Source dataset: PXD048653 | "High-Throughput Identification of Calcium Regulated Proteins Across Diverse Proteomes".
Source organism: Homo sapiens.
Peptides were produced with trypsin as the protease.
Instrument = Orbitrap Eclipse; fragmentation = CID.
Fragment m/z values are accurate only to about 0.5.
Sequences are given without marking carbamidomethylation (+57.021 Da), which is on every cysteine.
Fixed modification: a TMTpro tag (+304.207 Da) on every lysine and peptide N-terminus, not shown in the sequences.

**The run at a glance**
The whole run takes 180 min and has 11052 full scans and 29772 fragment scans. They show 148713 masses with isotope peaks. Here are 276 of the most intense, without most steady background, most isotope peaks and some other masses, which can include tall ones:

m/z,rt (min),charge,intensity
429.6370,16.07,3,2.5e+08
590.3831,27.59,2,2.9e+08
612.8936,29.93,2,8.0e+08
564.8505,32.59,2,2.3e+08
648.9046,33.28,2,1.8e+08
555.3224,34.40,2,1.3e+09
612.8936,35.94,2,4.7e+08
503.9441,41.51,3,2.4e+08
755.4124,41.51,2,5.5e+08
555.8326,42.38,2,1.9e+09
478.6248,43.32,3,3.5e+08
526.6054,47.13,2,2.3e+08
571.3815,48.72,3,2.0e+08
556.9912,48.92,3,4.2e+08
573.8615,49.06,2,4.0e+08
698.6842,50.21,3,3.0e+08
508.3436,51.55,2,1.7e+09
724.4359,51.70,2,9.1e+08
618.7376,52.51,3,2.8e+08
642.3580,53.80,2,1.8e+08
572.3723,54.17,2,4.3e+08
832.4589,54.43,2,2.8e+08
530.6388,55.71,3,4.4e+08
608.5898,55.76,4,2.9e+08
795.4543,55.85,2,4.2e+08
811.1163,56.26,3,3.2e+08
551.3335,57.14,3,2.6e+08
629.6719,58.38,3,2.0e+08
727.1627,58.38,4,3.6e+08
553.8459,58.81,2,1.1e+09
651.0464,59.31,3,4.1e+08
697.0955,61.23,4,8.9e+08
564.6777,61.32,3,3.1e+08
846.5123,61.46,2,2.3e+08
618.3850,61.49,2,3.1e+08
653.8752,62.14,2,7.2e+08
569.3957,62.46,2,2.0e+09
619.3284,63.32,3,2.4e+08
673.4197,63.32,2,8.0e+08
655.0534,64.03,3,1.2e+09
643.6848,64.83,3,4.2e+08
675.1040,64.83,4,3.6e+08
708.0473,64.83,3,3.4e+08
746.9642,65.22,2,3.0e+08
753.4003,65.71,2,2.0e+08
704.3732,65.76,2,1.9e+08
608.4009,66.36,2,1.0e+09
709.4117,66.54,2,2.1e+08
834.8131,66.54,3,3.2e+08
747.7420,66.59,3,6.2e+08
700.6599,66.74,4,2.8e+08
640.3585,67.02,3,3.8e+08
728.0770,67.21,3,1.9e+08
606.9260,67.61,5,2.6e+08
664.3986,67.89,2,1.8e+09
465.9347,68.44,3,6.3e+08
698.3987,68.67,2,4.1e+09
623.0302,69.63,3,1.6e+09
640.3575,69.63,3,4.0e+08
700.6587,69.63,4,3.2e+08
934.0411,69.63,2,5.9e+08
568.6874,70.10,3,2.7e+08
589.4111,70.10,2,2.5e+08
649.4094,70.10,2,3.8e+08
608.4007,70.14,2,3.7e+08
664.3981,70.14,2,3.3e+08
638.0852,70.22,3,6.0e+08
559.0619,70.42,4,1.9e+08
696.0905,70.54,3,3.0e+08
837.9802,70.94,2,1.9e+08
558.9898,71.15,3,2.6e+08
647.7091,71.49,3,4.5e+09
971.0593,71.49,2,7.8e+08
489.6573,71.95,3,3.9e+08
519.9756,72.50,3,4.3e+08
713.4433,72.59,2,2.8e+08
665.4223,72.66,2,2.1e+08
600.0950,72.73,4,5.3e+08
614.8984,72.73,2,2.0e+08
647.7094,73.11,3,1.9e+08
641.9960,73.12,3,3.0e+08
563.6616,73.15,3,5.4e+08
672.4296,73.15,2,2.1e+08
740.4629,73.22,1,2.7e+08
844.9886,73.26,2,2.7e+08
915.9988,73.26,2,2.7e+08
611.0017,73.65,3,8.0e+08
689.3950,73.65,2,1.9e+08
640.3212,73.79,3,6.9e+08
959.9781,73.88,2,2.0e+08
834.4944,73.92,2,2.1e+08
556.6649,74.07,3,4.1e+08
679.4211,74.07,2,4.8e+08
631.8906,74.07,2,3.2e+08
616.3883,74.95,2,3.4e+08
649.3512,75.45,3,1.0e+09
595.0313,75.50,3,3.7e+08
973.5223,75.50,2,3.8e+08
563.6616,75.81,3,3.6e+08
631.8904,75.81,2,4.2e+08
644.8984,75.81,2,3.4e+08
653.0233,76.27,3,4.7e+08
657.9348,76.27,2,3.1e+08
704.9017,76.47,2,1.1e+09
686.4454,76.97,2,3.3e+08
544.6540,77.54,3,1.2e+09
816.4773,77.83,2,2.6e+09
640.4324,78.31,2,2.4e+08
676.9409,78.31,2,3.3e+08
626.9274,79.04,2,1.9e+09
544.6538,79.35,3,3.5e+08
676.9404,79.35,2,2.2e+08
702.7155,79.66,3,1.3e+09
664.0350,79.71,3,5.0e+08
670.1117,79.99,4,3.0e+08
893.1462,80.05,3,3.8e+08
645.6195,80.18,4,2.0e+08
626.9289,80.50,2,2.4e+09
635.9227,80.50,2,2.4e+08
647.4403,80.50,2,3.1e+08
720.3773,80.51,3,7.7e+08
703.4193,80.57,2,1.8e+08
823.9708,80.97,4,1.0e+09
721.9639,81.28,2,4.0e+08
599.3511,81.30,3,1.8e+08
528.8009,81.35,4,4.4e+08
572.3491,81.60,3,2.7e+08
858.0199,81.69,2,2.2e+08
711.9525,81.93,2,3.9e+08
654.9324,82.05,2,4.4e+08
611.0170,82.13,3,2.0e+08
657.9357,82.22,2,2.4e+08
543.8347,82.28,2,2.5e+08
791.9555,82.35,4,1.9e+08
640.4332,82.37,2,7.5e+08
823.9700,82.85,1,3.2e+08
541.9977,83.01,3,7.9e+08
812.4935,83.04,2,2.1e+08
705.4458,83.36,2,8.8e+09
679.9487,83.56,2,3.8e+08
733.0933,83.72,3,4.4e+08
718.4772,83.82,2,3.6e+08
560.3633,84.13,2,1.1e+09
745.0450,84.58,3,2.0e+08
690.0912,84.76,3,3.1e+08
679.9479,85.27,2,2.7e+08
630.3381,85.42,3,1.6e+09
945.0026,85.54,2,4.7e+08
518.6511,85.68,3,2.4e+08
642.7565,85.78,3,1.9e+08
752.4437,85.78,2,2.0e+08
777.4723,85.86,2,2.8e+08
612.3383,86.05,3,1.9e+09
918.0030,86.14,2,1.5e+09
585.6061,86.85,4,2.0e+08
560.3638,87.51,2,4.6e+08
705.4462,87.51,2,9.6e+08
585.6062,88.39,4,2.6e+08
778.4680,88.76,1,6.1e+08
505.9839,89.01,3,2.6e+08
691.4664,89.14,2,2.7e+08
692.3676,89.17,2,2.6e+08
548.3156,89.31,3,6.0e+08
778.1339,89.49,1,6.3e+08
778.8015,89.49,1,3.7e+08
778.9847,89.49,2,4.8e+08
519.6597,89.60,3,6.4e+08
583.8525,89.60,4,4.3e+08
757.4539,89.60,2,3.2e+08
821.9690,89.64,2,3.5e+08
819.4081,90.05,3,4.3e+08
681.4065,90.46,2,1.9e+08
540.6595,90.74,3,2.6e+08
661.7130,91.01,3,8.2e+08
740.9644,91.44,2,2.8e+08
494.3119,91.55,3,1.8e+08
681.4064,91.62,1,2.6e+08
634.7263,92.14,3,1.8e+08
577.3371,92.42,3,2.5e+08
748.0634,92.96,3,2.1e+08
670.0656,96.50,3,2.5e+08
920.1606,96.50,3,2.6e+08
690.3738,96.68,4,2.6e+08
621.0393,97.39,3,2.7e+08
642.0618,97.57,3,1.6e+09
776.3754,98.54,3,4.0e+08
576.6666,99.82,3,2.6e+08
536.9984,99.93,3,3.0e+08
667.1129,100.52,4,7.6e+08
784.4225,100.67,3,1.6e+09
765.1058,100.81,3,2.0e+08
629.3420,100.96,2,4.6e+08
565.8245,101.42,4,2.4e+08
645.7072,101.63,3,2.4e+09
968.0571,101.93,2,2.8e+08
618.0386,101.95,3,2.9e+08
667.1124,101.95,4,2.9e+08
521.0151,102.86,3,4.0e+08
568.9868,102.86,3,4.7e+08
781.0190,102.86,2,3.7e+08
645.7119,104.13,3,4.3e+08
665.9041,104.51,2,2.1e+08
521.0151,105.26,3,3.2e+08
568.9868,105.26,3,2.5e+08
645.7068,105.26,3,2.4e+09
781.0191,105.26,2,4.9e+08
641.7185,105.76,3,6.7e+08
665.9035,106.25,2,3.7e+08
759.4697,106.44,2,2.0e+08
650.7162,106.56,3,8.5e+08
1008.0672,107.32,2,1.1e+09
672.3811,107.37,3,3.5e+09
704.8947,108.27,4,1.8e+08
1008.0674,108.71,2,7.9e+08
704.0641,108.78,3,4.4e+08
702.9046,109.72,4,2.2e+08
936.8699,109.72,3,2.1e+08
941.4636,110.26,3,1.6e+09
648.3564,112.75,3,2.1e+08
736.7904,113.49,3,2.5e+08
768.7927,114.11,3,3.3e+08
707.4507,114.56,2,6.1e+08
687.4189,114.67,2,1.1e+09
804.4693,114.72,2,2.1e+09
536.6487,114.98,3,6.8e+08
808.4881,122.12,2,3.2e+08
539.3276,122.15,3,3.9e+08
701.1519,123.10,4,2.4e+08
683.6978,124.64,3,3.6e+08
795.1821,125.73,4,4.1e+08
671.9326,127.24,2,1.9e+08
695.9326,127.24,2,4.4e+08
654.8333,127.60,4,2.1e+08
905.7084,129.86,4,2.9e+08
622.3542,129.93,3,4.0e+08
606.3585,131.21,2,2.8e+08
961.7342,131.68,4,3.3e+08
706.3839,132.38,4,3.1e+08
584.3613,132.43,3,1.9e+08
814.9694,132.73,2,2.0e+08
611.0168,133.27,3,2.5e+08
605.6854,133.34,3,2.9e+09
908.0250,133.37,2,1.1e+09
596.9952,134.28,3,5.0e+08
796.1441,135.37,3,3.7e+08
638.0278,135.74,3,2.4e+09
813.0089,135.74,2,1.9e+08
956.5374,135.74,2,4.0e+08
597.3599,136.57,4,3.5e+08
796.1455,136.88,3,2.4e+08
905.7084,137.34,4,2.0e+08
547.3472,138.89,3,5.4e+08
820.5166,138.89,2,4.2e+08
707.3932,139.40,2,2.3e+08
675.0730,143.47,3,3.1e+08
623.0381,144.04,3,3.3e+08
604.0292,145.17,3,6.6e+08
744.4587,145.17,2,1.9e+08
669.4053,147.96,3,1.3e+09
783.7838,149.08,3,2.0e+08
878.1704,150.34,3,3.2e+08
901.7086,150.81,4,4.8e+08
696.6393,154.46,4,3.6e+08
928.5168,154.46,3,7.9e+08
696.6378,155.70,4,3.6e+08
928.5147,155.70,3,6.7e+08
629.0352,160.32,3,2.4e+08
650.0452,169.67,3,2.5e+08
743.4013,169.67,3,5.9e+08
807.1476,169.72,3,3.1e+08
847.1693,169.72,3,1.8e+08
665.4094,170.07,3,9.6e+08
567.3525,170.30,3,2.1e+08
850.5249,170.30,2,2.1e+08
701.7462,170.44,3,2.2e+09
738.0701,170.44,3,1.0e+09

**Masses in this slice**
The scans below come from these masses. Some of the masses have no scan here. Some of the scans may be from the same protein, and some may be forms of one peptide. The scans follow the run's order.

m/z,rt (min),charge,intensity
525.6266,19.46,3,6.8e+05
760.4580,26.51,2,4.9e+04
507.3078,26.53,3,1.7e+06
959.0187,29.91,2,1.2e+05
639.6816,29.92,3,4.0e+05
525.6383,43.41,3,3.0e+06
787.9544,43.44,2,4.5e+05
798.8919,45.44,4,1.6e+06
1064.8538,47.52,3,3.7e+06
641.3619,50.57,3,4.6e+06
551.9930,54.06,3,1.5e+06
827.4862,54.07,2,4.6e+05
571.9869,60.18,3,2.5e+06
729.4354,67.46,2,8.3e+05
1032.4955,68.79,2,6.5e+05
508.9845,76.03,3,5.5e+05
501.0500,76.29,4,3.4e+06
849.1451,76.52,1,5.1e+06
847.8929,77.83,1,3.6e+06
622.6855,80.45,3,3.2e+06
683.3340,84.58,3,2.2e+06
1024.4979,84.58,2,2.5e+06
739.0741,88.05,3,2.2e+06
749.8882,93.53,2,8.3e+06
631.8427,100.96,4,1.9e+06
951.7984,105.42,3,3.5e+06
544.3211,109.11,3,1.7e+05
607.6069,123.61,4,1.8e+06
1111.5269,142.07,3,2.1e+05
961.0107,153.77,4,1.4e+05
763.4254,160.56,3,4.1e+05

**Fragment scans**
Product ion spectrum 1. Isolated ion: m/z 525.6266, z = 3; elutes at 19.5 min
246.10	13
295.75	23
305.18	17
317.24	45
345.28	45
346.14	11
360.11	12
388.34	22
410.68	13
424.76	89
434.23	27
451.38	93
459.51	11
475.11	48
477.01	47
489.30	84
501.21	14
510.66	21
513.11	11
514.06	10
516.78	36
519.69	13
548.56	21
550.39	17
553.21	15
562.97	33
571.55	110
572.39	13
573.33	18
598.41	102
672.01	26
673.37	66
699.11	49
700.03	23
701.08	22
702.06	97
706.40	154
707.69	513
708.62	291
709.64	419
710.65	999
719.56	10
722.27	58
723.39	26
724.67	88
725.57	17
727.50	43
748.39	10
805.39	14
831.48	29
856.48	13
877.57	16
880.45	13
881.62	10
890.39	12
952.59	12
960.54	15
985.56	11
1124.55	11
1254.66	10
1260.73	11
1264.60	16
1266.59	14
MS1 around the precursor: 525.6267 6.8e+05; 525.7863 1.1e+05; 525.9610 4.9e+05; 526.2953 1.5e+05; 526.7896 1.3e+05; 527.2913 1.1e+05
Candidate: EREEEFK
Certainty: almost certain, 99%
Source protein: Bcl-2-associated transcription factor 1 (BCLAF1, Q9NYF8)
Labelled peaks: 295.75 is b2++, 424.76 is b4++, 451.38 is y1, 489.30 is b5++, 571.55 is y6++, 598.41 is y2, 727.50 is y3, 831.48 is b4-NH3

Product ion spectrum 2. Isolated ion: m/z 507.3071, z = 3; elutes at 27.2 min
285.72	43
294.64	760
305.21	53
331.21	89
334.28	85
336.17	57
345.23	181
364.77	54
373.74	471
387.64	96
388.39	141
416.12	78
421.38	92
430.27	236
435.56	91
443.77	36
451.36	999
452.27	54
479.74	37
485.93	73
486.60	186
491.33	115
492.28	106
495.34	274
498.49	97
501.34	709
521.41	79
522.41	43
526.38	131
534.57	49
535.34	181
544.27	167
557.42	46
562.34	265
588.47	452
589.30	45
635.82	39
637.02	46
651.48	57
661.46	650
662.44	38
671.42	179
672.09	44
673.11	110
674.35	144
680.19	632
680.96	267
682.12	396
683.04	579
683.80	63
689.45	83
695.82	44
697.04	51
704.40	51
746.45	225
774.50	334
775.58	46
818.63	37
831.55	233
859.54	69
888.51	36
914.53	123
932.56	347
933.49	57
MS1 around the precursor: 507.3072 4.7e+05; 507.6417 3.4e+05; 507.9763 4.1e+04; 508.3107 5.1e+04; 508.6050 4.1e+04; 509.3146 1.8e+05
Candidate: GEAVLGTHK
Certainty: almost certain, 99%
Source protein: Nucleolar and spindle-associated protein 1 (NUSAP1, Q9BXS6)
Labelled peaks: 294.64 is y2++, 331.21 is b4++, 334.28 is a1, 345.23 is y3++, 373.74 is y4++, 421.38 is y5-H2O++, 430.27 is y5++, 451.36 is y1, 452.27 is y1 isotope, 479.74 is y6++, 491.33 is b2, 501.34 is p-H2O+++, 526.38 is b8-H2O++, 535.34 is b8++, 544.27 is b3-H2O, 562.34 is b3, 588.47 is y2, 589.30 is y2 isotope, 661.46 is b4, 662.44 is b4 isotope, 671.42 is y3-H2O, 689.45 is y3, 746.45 is y4, 774.50 is b5, 775.58 is b5 isotope, 831.55 is b6, 859.54 is y5, 914.53 is b7-H2O, 932.56 is b7, 933.49 is b7 isotope

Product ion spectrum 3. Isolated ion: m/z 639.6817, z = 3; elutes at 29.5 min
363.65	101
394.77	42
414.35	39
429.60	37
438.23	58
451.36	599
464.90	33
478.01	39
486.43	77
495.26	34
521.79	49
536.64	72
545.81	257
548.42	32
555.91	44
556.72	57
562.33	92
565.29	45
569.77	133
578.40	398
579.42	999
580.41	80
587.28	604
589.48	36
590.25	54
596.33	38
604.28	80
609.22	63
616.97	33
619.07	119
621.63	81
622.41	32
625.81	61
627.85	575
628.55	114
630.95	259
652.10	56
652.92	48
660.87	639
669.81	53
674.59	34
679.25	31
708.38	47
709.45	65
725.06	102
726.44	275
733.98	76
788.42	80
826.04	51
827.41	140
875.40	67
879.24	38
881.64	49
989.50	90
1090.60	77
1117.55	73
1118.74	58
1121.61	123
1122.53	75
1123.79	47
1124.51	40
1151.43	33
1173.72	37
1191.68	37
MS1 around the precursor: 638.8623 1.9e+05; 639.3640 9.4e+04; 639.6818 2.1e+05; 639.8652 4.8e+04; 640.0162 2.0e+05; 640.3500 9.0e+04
Candidate: TGPNNSNTTFQK
Certainty: almost certain, 99%
Source protein: Bcl-2-associated transcription factor 1 (BCLAF1, Q9NYF8)
Labelled peaks: 363.65 is y3++, 438.23 is b6++, 451.36 is y1, 495.26 is b7++, 521.79 is y6++, 545.81 is b8++, 562.33 is y2-NH3, 565.29 is y7++, 579.42 is y2, 580.41 is y2 isotope, 587.28 is b9-H2O++, 596.33 is b9++, 660.87 is b10-H2O++, 669.81 is b10++, 709.45 is y3-NH3, 725.06 is b11-H2O++, 726.44 is y3, 733.98 is b11++, 788.42 is b5, 827.41 is y4, 875.40 is b6, 989.50 is b7, 1090.60 is b8, 1191.68 is b9

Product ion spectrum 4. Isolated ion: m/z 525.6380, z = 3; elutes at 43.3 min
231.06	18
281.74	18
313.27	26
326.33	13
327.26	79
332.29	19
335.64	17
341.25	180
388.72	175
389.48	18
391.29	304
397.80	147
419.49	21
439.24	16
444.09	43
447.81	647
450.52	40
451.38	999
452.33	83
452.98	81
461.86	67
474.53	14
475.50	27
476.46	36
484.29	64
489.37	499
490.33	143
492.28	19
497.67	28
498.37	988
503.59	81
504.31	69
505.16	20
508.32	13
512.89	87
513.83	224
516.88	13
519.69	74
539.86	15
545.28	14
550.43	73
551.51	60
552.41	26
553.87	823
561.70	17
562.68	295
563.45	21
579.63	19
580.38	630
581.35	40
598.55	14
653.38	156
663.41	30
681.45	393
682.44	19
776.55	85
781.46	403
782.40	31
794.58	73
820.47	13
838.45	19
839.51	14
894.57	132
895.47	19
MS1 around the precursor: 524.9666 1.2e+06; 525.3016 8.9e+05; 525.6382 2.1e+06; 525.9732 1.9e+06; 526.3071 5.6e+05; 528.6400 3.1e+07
Candidate: NAYQLTEK
Certainty: almost certain, 99%
Source protein: Centrosomal protein of 55 kDa (CEP55, Q53EZ4)
Labelled peaks: 341.25 is y3++, 388.72 is y4-H2O++, 391.29 is a1 or b4++, 397.80 is y4++, 447.81 is b5++, 451.38 is y1, 452.33 is y1 isotope, 452.98 is y5-H2O++, 461.86 is y5++, 489.37 is b6-H2O++, 498.37 is b6++, 519.69 is p-H2O+++, 553.87 is b7-H2O++, 562.68 is b7++, 580.38 is y2, 581.35 is y2 isotope, 653.38 is b3, 663.41 is y3-H2O, 681.45 is y3, 682.44 is y3 isotope, 776.55 is y4-H2O, 781.46 is b4, 782.40 is b4 isotope, 794.58 is y4, 894.57 is b5, 895.47 is b5 isotope

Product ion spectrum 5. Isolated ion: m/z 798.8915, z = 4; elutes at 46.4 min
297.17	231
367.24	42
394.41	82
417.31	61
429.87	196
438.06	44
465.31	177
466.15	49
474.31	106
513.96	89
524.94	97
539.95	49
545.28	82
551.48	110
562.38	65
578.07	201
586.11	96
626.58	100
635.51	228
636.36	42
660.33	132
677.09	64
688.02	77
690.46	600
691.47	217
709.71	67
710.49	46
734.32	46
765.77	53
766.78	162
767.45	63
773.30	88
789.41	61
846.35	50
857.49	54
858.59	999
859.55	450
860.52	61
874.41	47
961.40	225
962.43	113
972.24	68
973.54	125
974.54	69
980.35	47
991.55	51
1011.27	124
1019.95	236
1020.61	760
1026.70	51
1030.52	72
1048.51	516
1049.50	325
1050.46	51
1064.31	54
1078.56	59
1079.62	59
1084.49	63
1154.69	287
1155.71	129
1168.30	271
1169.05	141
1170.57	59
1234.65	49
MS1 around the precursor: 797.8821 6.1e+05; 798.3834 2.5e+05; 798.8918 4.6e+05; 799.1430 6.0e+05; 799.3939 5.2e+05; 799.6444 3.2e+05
Candidate: GSLQPAPAQPPGDPAAQASVSN(deam)GEDAGGGAGR
Certainty: highly likely, 90%
Source protein: Ubiquitin domain-containing protein UBFD1 (UBFD1, O14562)
Labelled peaks: 394.41 is b5++, 417.31 is y5, 429.87 is b6++, 474.31 is y6, 513.96 is b8++, 524.94 is y12++, 545.28 is y7, 562.38 is b3, 578.07 is b9++, 626.58 is b10++, 660.33 is y8, 690.46 is b4, 691.47 is b4 isotope, 789.41 is y9, 846.35 is y10, 858.59 is b6, 859.55 is b6 isotope, 961.40 is y11, 962.43 is y11 isotope, 1019.95 is y23++, 1026.70 is b8, 1030.52 is y12-H2O, 1048.51 is y12, 1049.50 is y12 isotope, 1154.69 is b9, 1155.71 is b9 isotope, 1168.30 is y26++

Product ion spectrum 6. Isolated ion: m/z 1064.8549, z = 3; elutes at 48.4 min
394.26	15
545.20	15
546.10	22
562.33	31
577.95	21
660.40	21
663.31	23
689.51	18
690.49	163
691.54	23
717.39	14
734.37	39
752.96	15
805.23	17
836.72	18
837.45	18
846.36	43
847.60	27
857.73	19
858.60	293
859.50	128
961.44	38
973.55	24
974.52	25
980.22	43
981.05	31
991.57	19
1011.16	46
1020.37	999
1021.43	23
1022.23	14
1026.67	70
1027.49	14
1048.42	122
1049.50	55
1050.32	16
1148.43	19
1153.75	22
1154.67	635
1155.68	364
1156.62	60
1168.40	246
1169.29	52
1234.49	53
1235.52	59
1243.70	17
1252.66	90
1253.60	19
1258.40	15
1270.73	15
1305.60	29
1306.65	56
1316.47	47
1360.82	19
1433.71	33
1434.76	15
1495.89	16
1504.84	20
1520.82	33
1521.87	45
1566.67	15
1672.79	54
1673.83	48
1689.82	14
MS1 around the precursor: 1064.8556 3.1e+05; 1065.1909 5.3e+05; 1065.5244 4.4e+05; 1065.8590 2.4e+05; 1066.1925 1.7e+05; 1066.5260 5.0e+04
The same neutral mass as scan 5, in a different charge state, but 2 min later. The peaks in common include scan 5's b8, b9, y8, y10, y11, y12, y23++ and y26++.
Candidate: GSLQPAPAQPPGDPAAQASVSN(deam)GEDAGGGAGR
Certainty: highly likely, 85%
Source protein: Ubiquitin domain-containing protein UBFD1 (UBFD1, O14562)
Labelled peaks: 562.33 is b3, 660.40 is y8, 690.49 is b4, 691.54 is b4 isotope, 846.36 is y10, 858.60 is b6, 859.50 is b6 isotope, 961.44 is y11, 980.22 is b18++, 1011.16 is y23-H2O++, 1020.37 is y23++, 1026.67 is b8, 1027.49 is b8 isotope, 1048.42 is y12, 1049.50 is y12 isotope, 1154.67 is b9, 1155.68 is b9 isotope, 1168.40 is y26++, 1234.49 is y14, 1305.60 is y15, 1433.71 is y16, 1434.76 is y16 isotope, 1504.84 is y17, 1520.82 is b13, 1672.79 is y19, 1673.83 is y19 isotope

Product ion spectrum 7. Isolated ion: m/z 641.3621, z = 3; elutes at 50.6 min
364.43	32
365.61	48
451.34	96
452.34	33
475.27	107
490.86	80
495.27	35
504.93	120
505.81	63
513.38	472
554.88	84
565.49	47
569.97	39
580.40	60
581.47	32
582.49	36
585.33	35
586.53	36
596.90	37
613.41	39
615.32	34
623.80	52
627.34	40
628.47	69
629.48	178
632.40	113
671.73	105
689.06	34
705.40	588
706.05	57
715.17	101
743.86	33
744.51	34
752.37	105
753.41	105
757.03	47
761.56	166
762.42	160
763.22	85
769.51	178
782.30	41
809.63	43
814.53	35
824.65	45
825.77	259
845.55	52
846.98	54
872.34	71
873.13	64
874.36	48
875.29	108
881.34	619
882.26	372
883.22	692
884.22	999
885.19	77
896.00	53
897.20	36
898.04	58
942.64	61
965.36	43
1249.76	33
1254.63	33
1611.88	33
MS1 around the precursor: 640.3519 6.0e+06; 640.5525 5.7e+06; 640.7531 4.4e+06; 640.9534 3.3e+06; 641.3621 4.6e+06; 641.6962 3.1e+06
Candidate: NKEQWDQLPR
Certainty: almost certain, 99%
Source protein: Ubiquitin conjugation factor E4 B (UBE4B, O95155)
Labelled peaks: 490.86 is b3++, 495.27 is y4-H2O, 513.38 is y4, 554.88 is b4++, 628.47 is y5, 705.40 is b6++, 752.37 is y9++, 769.51 is b7++, 814.53 is y6, 825.77 is b8++, 942.64 is y7

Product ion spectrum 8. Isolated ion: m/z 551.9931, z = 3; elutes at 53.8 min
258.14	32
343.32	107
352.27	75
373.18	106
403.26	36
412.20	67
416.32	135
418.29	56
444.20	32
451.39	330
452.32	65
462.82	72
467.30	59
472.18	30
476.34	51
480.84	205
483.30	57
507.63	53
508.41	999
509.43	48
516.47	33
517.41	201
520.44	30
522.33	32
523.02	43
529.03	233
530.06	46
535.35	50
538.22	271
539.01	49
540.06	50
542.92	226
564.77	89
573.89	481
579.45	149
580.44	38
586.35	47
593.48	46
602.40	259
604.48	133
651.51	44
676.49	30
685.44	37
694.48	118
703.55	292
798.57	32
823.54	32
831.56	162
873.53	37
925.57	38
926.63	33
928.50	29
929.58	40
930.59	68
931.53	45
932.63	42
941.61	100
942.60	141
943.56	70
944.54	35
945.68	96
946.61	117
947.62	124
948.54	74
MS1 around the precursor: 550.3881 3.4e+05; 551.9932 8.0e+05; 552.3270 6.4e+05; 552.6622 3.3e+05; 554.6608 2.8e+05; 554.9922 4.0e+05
Candidate: LVSVQEDAGK
Certainty: almost certain, 99%
Source protein: 1-phosphatidylinositol 3-phosphate 5-kinase (PIKFYVE, Q9Y2I7)
Labelled peaks: 416.32 is b5++, 418.29 is b1, 451.39 is y1, 452.32 is y1 isotope, 476.34 is y6++, 480.84 is b6++, 508.41 is y2, 509.43 is y2 isotope, 517.41 is b2, 538.22 is b7++, 573.89 is b8++, 579.45 is y3, 580.44 is y3 isotope, 602.40 is b9++, 604.48 is b3, 676.49 is y4-H2O, 694.48 is y4, 703.55 is b4, 823.54 is y5, 831.56 is b5, 942.60 is b6-H2O

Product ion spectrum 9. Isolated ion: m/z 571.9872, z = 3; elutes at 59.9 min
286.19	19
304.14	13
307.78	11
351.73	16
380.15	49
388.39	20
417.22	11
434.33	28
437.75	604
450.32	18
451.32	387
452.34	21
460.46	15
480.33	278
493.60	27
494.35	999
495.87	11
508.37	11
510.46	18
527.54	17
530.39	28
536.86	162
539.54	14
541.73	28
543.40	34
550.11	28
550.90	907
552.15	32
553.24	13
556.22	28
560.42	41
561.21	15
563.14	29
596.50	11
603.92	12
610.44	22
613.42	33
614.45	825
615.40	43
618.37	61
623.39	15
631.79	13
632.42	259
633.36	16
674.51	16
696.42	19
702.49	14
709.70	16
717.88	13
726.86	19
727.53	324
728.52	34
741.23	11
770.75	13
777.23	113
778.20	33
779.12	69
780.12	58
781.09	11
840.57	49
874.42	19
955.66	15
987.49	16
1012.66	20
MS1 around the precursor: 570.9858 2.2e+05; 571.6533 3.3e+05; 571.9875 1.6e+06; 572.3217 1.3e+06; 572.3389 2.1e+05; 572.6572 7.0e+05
Candidate: EHMGDILYK
Certainty: almost certain, 99%
Source protein: V-type proton ATPase catalytic subunit A (ATP6V1A, P38606)
Labelled peaks: 380.15 is b4++, 437.75 is b5++, 451.32 is y1, 452.34 is y1 isotope, 494.35 is b6++, 543.40 is a2, 550.90 is b7++, 614.45 is y2, 615.40 is y2 isotope, 632.42 is b8++, 727.53 is y3, 728.52 is y3 isotope, 840.57 is y4

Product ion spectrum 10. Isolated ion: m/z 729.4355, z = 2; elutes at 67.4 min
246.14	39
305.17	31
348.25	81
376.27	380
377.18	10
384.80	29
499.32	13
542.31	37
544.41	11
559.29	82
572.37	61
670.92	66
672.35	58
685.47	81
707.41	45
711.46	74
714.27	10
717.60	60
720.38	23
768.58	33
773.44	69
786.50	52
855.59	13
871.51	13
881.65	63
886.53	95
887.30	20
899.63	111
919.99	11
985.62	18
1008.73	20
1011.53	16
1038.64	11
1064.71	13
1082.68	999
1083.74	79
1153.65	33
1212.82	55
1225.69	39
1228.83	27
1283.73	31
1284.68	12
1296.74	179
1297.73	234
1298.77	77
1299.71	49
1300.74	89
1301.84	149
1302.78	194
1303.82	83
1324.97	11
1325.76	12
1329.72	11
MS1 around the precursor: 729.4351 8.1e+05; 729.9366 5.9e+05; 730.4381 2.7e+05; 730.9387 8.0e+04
Candidate: APVITLPSEAR
Certainty: almost certain, 99%
Source protein: Zinc finger protein 64 (ZFP64, Q9NTW7)
Labelled peaks: 246.14 is y2, 348.25 is a1, 376.27 is b1, 377.18 is b1 isotope, 542.31 is y5-NH3, 544.41 is a3, 559.29 is y5, 572.37 is b3, 672.35 is y6, 685.47 is b4, 720.38 is p-H2O++, 768.58 is b5-H2O, 773.44 is y7, 786.50 is b5, 881.65 is b6-H2O, 886.53 is y8, 899.63 is b6, 1082.68 is y10, 1083.74 is b8, 1212.82 is b9, 1283.73 is b10, 1284.68 is b10 isotope

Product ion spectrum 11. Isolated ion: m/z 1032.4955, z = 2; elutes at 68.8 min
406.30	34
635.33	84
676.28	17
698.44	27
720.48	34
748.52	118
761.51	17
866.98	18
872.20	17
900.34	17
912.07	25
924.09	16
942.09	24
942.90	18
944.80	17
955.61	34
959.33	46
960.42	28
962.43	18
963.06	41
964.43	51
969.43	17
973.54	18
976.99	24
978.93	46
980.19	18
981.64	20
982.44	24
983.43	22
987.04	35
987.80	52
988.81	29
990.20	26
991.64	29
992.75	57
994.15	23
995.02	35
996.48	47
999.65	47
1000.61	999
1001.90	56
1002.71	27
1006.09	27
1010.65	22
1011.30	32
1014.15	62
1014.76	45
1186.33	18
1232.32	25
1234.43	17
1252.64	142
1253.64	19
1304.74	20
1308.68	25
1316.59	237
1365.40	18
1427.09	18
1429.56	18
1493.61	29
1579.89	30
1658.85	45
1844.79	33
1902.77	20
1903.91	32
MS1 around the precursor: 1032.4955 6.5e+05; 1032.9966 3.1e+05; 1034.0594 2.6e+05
Candidate: TTQIPQW(diox)CVEYM(ox)R
Certainty: about even, 40%
Source protein: ATP-dependent RNA helicase DHX15 (DHX15, O43143), if the peptide is right
Labelled peaks: 406.30 is b1, 635.33 is b3, 720.48 is a4, 748.52 is b4, 955.61 is b6-H2O, 973.54 is b6, 1316.59 is y9, 1579.89 is b10, 1658.85 is y12

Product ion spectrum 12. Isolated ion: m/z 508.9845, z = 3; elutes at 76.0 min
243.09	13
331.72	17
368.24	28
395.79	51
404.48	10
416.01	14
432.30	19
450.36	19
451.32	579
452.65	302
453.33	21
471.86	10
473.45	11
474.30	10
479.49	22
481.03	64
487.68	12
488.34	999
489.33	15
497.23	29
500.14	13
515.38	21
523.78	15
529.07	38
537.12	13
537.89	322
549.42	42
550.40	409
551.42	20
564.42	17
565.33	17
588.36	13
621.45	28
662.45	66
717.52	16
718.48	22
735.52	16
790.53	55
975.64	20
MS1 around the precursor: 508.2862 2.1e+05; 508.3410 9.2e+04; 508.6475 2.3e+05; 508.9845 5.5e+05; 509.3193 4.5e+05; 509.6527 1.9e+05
Candidate: MLLQNAVK
Certainty: almost certain, 99%
Source protein: Sister chromatid cohesion protein DCC1 (DSCC1, Q9BVC3)
Labelled peaks: 368.24 is y4++, 395.79 is b4++, 451.32 is y1, 452.65 is b5++, 479.49 is b6-H2O++, 488.34 is b6++, 529.07 is b7-H2O++, 537.89 is b7++, 549.42 is b2, 550.40 is y2, 551.42 is y2 isotope, 621.45 is y3, 662.45 is b3, 718.48 is y4-NH3, 735.52 is y4, 790.53 is b4, 975.64 is b6

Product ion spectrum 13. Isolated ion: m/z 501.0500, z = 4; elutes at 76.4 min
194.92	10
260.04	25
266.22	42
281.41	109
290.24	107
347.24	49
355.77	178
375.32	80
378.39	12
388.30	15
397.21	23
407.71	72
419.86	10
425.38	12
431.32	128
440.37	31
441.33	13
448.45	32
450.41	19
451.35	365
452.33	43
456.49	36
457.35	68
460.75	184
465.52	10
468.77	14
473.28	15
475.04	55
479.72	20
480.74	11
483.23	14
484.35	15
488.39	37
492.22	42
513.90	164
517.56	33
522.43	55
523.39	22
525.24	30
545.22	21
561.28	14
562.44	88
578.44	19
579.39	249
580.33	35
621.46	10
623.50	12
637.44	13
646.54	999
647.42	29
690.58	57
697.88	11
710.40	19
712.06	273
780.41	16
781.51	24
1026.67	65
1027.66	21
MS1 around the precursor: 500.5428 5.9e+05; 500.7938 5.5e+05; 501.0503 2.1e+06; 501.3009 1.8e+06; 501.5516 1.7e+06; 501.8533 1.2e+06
Candidate: IHSITGLPPAMQK
Certainty: almost certain, 99%
Source protein: Ubiquitin domain-containing protein UBFD1 (UBFD1, O14562)
Labelled peaks: 290.24 is y2++, 355.77 is y3++, 448.45 is b6-H2O++, 451.35 is y1, 452.33 is y1 isotope, 457.35 is b6++, 488.39 is y6++, 513.90 is b7++, 562.44 is b8++ or y2-NH3, 579.39 is y2, 580.33 is y2 isotope, 646.54 is b10++, 712.06 is b11++, 781.51 is y4, 1026.67 is b7, 1027.66 is b7 isotope

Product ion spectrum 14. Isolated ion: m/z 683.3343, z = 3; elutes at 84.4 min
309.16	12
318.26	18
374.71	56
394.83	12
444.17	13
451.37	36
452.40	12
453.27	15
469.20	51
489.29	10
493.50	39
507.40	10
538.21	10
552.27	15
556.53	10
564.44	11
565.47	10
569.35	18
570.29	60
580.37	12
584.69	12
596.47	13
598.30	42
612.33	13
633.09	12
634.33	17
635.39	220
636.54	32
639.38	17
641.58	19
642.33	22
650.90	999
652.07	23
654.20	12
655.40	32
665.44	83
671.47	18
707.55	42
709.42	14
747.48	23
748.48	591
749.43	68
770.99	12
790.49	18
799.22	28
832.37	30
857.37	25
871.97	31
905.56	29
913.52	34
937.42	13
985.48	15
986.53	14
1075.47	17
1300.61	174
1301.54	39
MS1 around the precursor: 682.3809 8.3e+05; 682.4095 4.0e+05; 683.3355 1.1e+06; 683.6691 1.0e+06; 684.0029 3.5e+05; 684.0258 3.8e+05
Candidate: TTQIPQW(diox)CVEYMR
Certainty: highly likely, 90%
Source protein: ATP-dependent RNA helicase DHX15 (DHX15, O43143)
Labelled peaks: 374.71 is b4++, 469.20 is y3, 598.30 is y4, 635.39 is b3, 636.54 is b3 isotope, 650.90 is y9++, 707.55 is y10++, 748.48 is b4, 749.43 is b4 isotope, 857.37 is y6, 871.97 is b11++, 1075.47 is y7, 1300.61 is y9, 1301.54 is y9 isotope

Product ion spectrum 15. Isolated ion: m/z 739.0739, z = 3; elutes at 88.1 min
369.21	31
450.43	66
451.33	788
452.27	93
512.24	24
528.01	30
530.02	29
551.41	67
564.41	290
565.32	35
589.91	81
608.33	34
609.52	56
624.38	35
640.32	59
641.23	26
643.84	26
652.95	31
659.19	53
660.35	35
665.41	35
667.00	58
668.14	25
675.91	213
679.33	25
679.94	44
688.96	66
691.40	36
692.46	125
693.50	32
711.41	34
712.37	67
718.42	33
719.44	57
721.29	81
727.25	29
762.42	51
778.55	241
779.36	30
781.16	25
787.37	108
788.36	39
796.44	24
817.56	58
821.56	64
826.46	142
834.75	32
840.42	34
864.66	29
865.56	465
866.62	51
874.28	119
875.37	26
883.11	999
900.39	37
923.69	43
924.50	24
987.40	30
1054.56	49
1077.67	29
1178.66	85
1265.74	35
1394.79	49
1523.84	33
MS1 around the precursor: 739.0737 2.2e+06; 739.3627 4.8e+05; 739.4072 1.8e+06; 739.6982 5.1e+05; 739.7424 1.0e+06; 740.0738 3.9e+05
Candidate: FVGGLSPDTSEEQIK
Certainty: almost certain, 99%
Source protein: Heterogeneous nuclear ribonucleoprotein D-like (HNRNPDL, O14979)
Labelled peaks: 451.33 is y1, 551.41 is b2, 564.41 is y2, 565.32 is y2 isotope, 589.91 is b9++, 608.33 is b3, 624.38 is b10-H2O++, 665.41 is b4, 675.91 is y9++, 692.46 is y3, 693.50 is y3 isotope, 719.44 is y10++, 762.42 is b12++, 778.55 is b5, 779.36 is b5 isotope, 821.56 is y4, 826.46 is b13++, 865.56 is b6, 866.62 is b6 isotope, 883.11 is b14++, 1077.67 is b8, 1178.66 is b9, 1265.74 is b10, 1394.79 is b11, 1523.84 is b12

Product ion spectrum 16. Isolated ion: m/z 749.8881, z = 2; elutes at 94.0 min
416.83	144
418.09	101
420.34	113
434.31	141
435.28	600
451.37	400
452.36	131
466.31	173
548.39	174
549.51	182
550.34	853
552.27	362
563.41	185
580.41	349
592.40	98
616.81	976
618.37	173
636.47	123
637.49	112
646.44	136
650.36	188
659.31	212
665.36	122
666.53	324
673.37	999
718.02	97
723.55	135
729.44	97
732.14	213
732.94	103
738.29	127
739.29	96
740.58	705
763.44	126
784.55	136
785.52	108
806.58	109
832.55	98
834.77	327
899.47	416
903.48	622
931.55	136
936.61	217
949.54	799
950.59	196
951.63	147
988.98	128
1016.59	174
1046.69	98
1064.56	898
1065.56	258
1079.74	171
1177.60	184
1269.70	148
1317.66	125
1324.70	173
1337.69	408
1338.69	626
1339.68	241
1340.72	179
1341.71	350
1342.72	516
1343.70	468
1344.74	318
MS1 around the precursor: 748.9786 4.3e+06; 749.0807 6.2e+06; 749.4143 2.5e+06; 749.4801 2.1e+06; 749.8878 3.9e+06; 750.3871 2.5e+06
Candidate: EESLADDLFR
Certainty: almost certain, 99%
Source protein: Nibrin (NBN, O60934)
Labelled peaks: 434.31 is b1, 435.28 is y3, 550.34 is y4, 563.41 is b2, 650.36 is b3, 665.36 is y5, 763.44 is b4, 931.55 is b6-H2O, 936.61 is y8, 949.54 is b6, 950.59 is b6 isotope, 1064.56 is b7, 1065.56 is y9, 1177.60 is b8, 1324.70 is b9

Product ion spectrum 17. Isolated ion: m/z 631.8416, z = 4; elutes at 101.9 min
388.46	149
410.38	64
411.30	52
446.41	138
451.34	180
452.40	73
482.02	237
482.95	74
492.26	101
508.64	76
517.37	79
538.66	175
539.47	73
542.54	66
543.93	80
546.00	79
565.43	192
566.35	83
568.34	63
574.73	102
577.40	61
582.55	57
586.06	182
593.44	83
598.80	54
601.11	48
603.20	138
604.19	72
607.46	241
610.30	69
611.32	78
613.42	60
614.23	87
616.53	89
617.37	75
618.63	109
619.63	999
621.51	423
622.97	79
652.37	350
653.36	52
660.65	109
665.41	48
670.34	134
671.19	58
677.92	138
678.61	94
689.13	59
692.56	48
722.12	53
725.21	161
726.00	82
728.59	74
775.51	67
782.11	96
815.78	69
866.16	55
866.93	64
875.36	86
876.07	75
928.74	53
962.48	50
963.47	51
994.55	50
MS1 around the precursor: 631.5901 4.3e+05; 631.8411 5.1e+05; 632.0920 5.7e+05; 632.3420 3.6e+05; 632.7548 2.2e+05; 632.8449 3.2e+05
Candidate: EAISDAALEATENEPLNK selected as M+1
Certainty: highly likely, 90%
Source protein: Zinc finger protein 638 (ZNF638, Q14966)
Labelled peaks: 388.46 is y4++, 451.34 is y1, 452.40 is y1 isotope, 565.43 is y2, 566.35 is y2 isotope, 603.20 is b9++, 618.63 is b3, 660.65 is y9++, 678.61 is y3, 725.21 is y10++, 775.51 is y4, 875.36 is b14++, 962.48 is b7

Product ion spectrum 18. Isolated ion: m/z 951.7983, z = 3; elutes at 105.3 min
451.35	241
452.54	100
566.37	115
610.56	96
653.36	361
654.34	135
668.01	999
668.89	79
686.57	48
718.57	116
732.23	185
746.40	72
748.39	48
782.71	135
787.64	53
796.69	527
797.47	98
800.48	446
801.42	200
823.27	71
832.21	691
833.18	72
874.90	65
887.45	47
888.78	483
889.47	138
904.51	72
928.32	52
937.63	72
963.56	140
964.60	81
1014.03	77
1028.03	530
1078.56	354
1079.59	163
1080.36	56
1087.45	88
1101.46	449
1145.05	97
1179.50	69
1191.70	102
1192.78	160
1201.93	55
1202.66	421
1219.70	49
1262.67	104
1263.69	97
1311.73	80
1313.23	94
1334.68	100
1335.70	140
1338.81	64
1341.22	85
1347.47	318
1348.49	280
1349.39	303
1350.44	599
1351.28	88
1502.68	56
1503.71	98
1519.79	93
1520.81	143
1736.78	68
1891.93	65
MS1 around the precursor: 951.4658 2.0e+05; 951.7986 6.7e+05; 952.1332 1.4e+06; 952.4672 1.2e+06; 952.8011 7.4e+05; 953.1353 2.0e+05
Candidate: GRAEGEWEDQEALDYFSDK
Certainty: almost certain, 99%
Source protein: Bcl-2-associated transcription factor 1 (BCLAF1, Q9NYF8)
Labelled peaks: 451.35 is y1, 452.54 is y1 isotope, 566.37 is y2, 610.56 is b8++, 653.36 is y3, 654.34 is y3 isotope, 668.01 is b9++, 718.57 is b4, 732.23 is b10++, 796.69 is b11++, 800.48 is y4, 801.42 is y4 isotope, 832.21 is b12++, 887.45 is b6-NH3, 888.78 is b13++, 904.51 is b6, 963.56 is y5, 964.60 is y5 isotope, 1078.56 is y6, 1079.59 is y6 isotope, 1101.46 is b16++, 1191.70 is y7, 1201.93 is b18++, 1219.70 is b8, 1262.67 is y8, 1263.69 is y8 isotope, 1334.68 is b9, 1502.68 is y10-NH3, 1519.79 is y10

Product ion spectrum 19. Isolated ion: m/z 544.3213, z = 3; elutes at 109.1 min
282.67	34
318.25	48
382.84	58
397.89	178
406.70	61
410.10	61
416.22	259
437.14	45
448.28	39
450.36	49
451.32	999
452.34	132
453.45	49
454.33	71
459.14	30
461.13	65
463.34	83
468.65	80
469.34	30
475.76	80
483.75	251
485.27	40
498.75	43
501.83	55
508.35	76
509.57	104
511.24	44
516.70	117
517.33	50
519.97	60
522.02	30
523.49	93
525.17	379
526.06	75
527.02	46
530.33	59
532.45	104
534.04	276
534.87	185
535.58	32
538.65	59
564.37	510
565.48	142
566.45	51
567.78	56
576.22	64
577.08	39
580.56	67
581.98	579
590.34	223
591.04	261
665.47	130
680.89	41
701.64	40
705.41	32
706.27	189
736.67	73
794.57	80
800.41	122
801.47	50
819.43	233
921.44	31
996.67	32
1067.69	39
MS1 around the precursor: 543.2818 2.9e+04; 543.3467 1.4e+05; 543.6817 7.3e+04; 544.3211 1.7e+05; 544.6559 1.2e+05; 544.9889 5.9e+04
Candidate: CAGLLM(ox)TLK
Certainty: almost certain, 99%
Source protein: Argininosuccinate lyase (ASL, P04424)
Labelled peaks: 282.67 is y2++, 397.89 is y4-H2O++, 406.70 is y4++, 437.14 is a1, 451.32 is y1, 452.34 is y1 isotope, 463.34 is y5++, 483.75 is b6++, 508.35 is a2, 519.97 is y6++, 525.17 is b7-H2O++, 564.37 is y2, 565.48 is y2 isotope, 581.98 is b8-H2O++, 591.04 is b8++, 665.47 is y3, 706.27 is b4, 819.43 is b5

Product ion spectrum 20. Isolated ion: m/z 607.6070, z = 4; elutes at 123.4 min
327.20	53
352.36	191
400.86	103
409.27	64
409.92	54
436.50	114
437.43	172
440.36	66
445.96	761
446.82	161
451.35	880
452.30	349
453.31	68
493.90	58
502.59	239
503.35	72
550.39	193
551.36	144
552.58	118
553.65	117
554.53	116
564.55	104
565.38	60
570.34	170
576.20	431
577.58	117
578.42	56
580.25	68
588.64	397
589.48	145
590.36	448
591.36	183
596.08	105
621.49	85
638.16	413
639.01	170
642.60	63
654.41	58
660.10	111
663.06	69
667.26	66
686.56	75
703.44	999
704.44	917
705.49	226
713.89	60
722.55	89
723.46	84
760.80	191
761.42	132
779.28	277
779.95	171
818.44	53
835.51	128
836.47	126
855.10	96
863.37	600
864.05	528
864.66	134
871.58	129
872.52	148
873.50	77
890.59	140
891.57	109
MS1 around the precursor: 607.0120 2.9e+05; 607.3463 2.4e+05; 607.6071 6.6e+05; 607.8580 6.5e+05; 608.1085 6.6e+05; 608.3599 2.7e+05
Candidate: EVGIPAPNAVATLPDNIK
Certainty: almost certain, 99%
Source protein: Zinc finger protein 609 (ZNF609, O15014)
Labelled peaks: 445.96 is y5++, 451.35 is y1, 452.30 is y1 isotope, 564.55 is y2, 577.58 is b9++, 588.64 is y8++, 590.36 is b3, 591.36 is b3 isotope, 638.16 is y9++, 703.44 is b4, 779.28 is y12++, 863.37 is y14++, 871.58 is b6, 872.52 is y5-H2O, 890.59 is y5

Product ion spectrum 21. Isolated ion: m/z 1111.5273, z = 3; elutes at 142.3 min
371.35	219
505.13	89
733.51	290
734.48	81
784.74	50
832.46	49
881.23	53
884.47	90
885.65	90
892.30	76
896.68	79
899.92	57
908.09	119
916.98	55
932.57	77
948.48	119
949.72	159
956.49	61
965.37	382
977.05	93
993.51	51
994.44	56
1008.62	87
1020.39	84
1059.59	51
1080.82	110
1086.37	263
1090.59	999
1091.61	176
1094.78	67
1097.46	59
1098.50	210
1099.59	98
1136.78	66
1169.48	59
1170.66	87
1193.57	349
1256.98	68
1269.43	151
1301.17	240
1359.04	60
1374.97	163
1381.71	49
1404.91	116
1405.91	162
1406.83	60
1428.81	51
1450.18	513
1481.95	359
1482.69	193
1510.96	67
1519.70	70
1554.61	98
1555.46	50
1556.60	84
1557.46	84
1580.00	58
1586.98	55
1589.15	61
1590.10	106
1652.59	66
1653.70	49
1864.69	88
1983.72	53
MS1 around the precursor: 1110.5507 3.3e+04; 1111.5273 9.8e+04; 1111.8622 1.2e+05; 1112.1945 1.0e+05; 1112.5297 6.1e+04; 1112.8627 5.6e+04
Candidate: AEIDYSDAPDEFRDPLMDTLM(ox)TDPVR
Certainty: more likely than not, 75%
Not ruled out: AEIDYSDAPDEFRDPLM(ox)DTLMTDPVR (less likely, 20%)
The doubt is over which residue is modified.
Source protein: Ubiquitin conjugation factor E4 B (UBE4B, O95155)
Labelled peaks (best match): 371.35 is y3, 505.13 is b2, 733.51 is b4, 896.68 is b5, 948.48 is y8, 965.37 is b14++, 1098.50 is b7, 1099.59 is b7 isotope, 1169.48 is b8, 1381.71 is b10, 1404.91 is y12, 1405.91 is y24-H2O++, 1481.95 is b23++, 1482.69 is a11, 1510.96 is b11, 1519.70 is y13, 1580.00 is b25++

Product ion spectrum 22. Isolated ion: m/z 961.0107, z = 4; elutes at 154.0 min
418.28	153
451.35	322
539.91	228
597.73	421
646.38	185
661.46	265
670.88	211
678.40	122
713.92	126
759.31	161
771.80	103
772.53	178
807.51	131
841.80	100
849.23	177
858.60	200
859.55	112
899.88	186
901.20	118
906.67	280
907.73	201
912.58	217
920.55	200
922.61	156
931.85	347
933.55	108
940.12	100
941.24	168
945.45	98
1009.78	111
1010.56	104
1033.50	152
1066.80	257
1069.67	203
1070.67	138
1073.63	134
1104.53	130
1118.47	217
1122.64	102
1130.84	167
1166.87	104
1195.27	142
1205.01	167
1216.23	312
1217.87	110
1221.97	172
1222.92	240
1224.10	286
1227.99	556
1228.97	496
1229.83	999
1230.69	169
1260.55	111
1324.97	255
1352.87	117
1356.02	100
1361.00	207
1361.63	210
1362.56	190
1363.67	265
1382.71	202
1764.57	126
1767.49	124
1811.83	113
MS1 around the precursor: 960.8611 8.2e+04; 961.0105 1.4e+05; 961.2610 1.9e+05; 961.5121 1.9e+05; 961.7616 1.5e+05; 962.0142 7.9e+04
Candidate: LIKDDFLQQNGYTPYDRFCPFYK
Certainty: almost certain, 99%
Source protein: V-type proton ATPase catalytic subunit A (ATP6V1A, P38606)
Labelled peaks: 418.28 is b1, 451.35 is y1, 539.91 is b4++, 597.73 is b5++, 661.46 is y7++, 670.88 is b6++, 858.60 is y4, 859.55 is y4 isotope, 899.88 is y11++, 912.58 is b10++, 931.85 is b11-H2O++, 941.24 is b11++, 1009.78 is y13++, 1066.80 is y14++, 1104.53 is y21+++, 1130.84 is y15++, 1260.55 is b16++, 1324.97 is y18++

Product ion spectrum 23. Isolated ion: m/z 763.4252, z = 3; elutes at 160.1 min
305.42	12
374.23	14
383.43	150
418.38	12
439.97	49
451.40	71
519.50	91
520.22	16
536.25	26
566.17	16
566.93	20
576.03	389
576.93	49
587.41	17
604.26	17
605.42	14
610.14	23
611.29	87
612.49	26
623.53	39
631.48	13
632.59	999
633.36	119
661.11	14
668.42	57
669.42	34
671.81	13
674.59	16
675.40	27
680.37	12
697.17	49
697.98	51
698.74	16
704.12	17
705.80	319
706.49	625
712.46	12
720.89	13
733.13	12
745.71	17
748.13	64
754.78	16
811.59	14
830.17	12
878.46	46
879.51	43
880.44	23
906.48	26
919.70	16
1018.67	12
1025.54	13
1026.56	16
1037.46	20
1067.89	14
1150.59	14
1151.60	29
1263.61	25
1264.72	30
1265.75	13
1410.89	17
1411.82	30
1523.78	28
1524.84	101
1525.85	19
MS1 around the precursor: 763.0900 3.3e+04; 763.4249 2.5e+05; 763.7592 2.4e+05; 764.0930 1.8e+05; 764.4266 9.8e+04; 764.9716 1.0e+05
Candidate: IADTSNMLLFIPGCK
Certainty: almost certain, 99%
Source protein: Sister chromatid cohesion protein DCC1 (DSCC1, Q9BVC3)
Labelled peaks: 383.43 is y4++, 439.97 is y5++, 451.40 is y1, 519.50 is b7++, 576.03 is b8++, 611.29 is y2, 612.49 is y2 isotope, 623.53 is b9-H2O++, 632.59 is b9++, 668.42 is y3, 697.17 is b10-H2O++, 705.80 is b10++, 878.46 is y5, 906.48 is b6, 1037.46 is b7, 1263.61 is b9, 1523.78 is b11

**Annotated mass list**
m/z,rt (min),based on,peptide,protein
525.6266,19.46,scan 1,EREEEFK,BCLAF1
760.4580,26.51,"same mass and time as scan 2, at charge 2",GEAVLGTHK,NUSAP1
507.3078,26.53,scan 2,GEAVLGTHK,NUSAP1
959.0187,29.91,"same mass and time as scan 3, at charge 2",TGPNNSNTTFQK,BCLAF1
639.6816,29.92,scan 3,TGPNNSNTTFQK,BCLAF1
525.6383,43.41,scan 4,NAYQLTEK,CEP55
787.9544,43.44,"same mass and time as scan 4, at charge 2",NAYQLTEK,CEP55
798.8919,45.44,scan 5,GSLQPAPAQPPGDPAAQASVSN(deam)GEDAGGGAGR,UBFD1
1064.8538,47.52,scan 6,GSLQPAPAQPPGDPAAQASVSN(deam)GEDAGGGAGR,UBFD1
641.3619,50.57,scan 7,NKEQWDQLPR,UBE4B
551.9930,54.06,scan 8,LVSVQEDAGK,PIKFYVE
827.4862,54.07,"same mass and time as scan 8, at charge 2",LVSVQEDAGK,PIKFYVE
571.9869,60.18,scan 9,EHMGDILYK,ATP6V1A
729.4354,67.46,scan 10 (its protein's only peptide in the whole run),APVITLPSEAR,ZFP64 (rests on one peptide)
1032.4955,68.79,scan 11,TTQIPQW(diox)CVEYM(ox)R (only a guess),"DHX15, if the peptide is right"
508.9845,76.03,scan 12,MLLQNAVK,DSCC1
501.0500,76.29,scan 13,IHSITGLPPAMQK,UBFD1
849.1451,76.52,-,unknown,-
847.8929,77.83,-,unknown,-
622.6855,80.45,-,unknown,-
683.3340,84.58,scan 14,TTQIPQW(diox)CVEYMR,DHX15
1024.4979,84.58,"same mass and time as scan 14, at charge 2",TTQIPQW(diox)CVEYMR,DHX15
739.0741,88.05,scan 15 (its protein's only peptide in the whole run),FVGGLSPDTSEEQIK,HNRNPDL (rests on one peptide)
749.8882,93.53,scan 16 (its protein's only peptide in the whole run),EESLADDLFR,NBN (rests on one peptide)
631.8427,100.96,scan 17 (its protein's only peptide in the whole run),EAISDAALEATENEPLNK selected as M+1,ZNF638 (rests on one peptide)
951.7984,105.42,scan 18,GRAEGEWEDQEALDYFSDK,BCLAF1
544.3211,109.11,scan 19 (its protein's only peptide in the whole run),CAGLLM(ox)TLK,ASL (rests on one peptide)
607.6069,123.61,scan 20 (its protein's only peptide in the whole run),EVGIPAPNAVATLPDNIK,ZNF609 (rests on one peptide)
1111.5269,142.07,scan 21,AEIDYSDAPDEFRDPLMDTLM(ox)TDPVR (site uncertain),UBE4B
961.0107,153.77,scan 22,LIKDDFLQQNGYTPYDRFCPFYK,ATP6V1A
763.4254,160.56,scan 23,IADTSNMLLFIPGCK,DSCC1

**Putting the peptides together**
- Scans 1, 3 and 18: 3 peptides of Bcl-2-associated transcription factor 1 (BCLAF1, Q9NYF8). These scans cover residues 369-387, 772-778 and 817-828 of its 920 residues.
- Scans 5, 6 and 13: 2 peptides of Ubiquitin domain-containing protein UBFD1 (UBFD1, O14562). These scans cover residues 52-83 and 114-126 of its 309 residues.
- Scans 7 and 21: 2 peptides of Ubiquitin conjugation factor E4 B (UBE4B, O95155). These scans cover residues 1057-1066 and 1221-1246 of its 1302 residues.
- Scans 9 and 22: 2 peptides of V-type proton ATPase catalytic subunit A (ATP6V1A, P38606). These scans cover residues 514-536 and 572-580 of its 617 residues.
- Scans 12 and 23: 2 peptides of Sister chromatid cohesion protein DCC1 (DSCC1, Q9BVC3). These scans cover residues 85-99 and 275-282 of its 393 residues.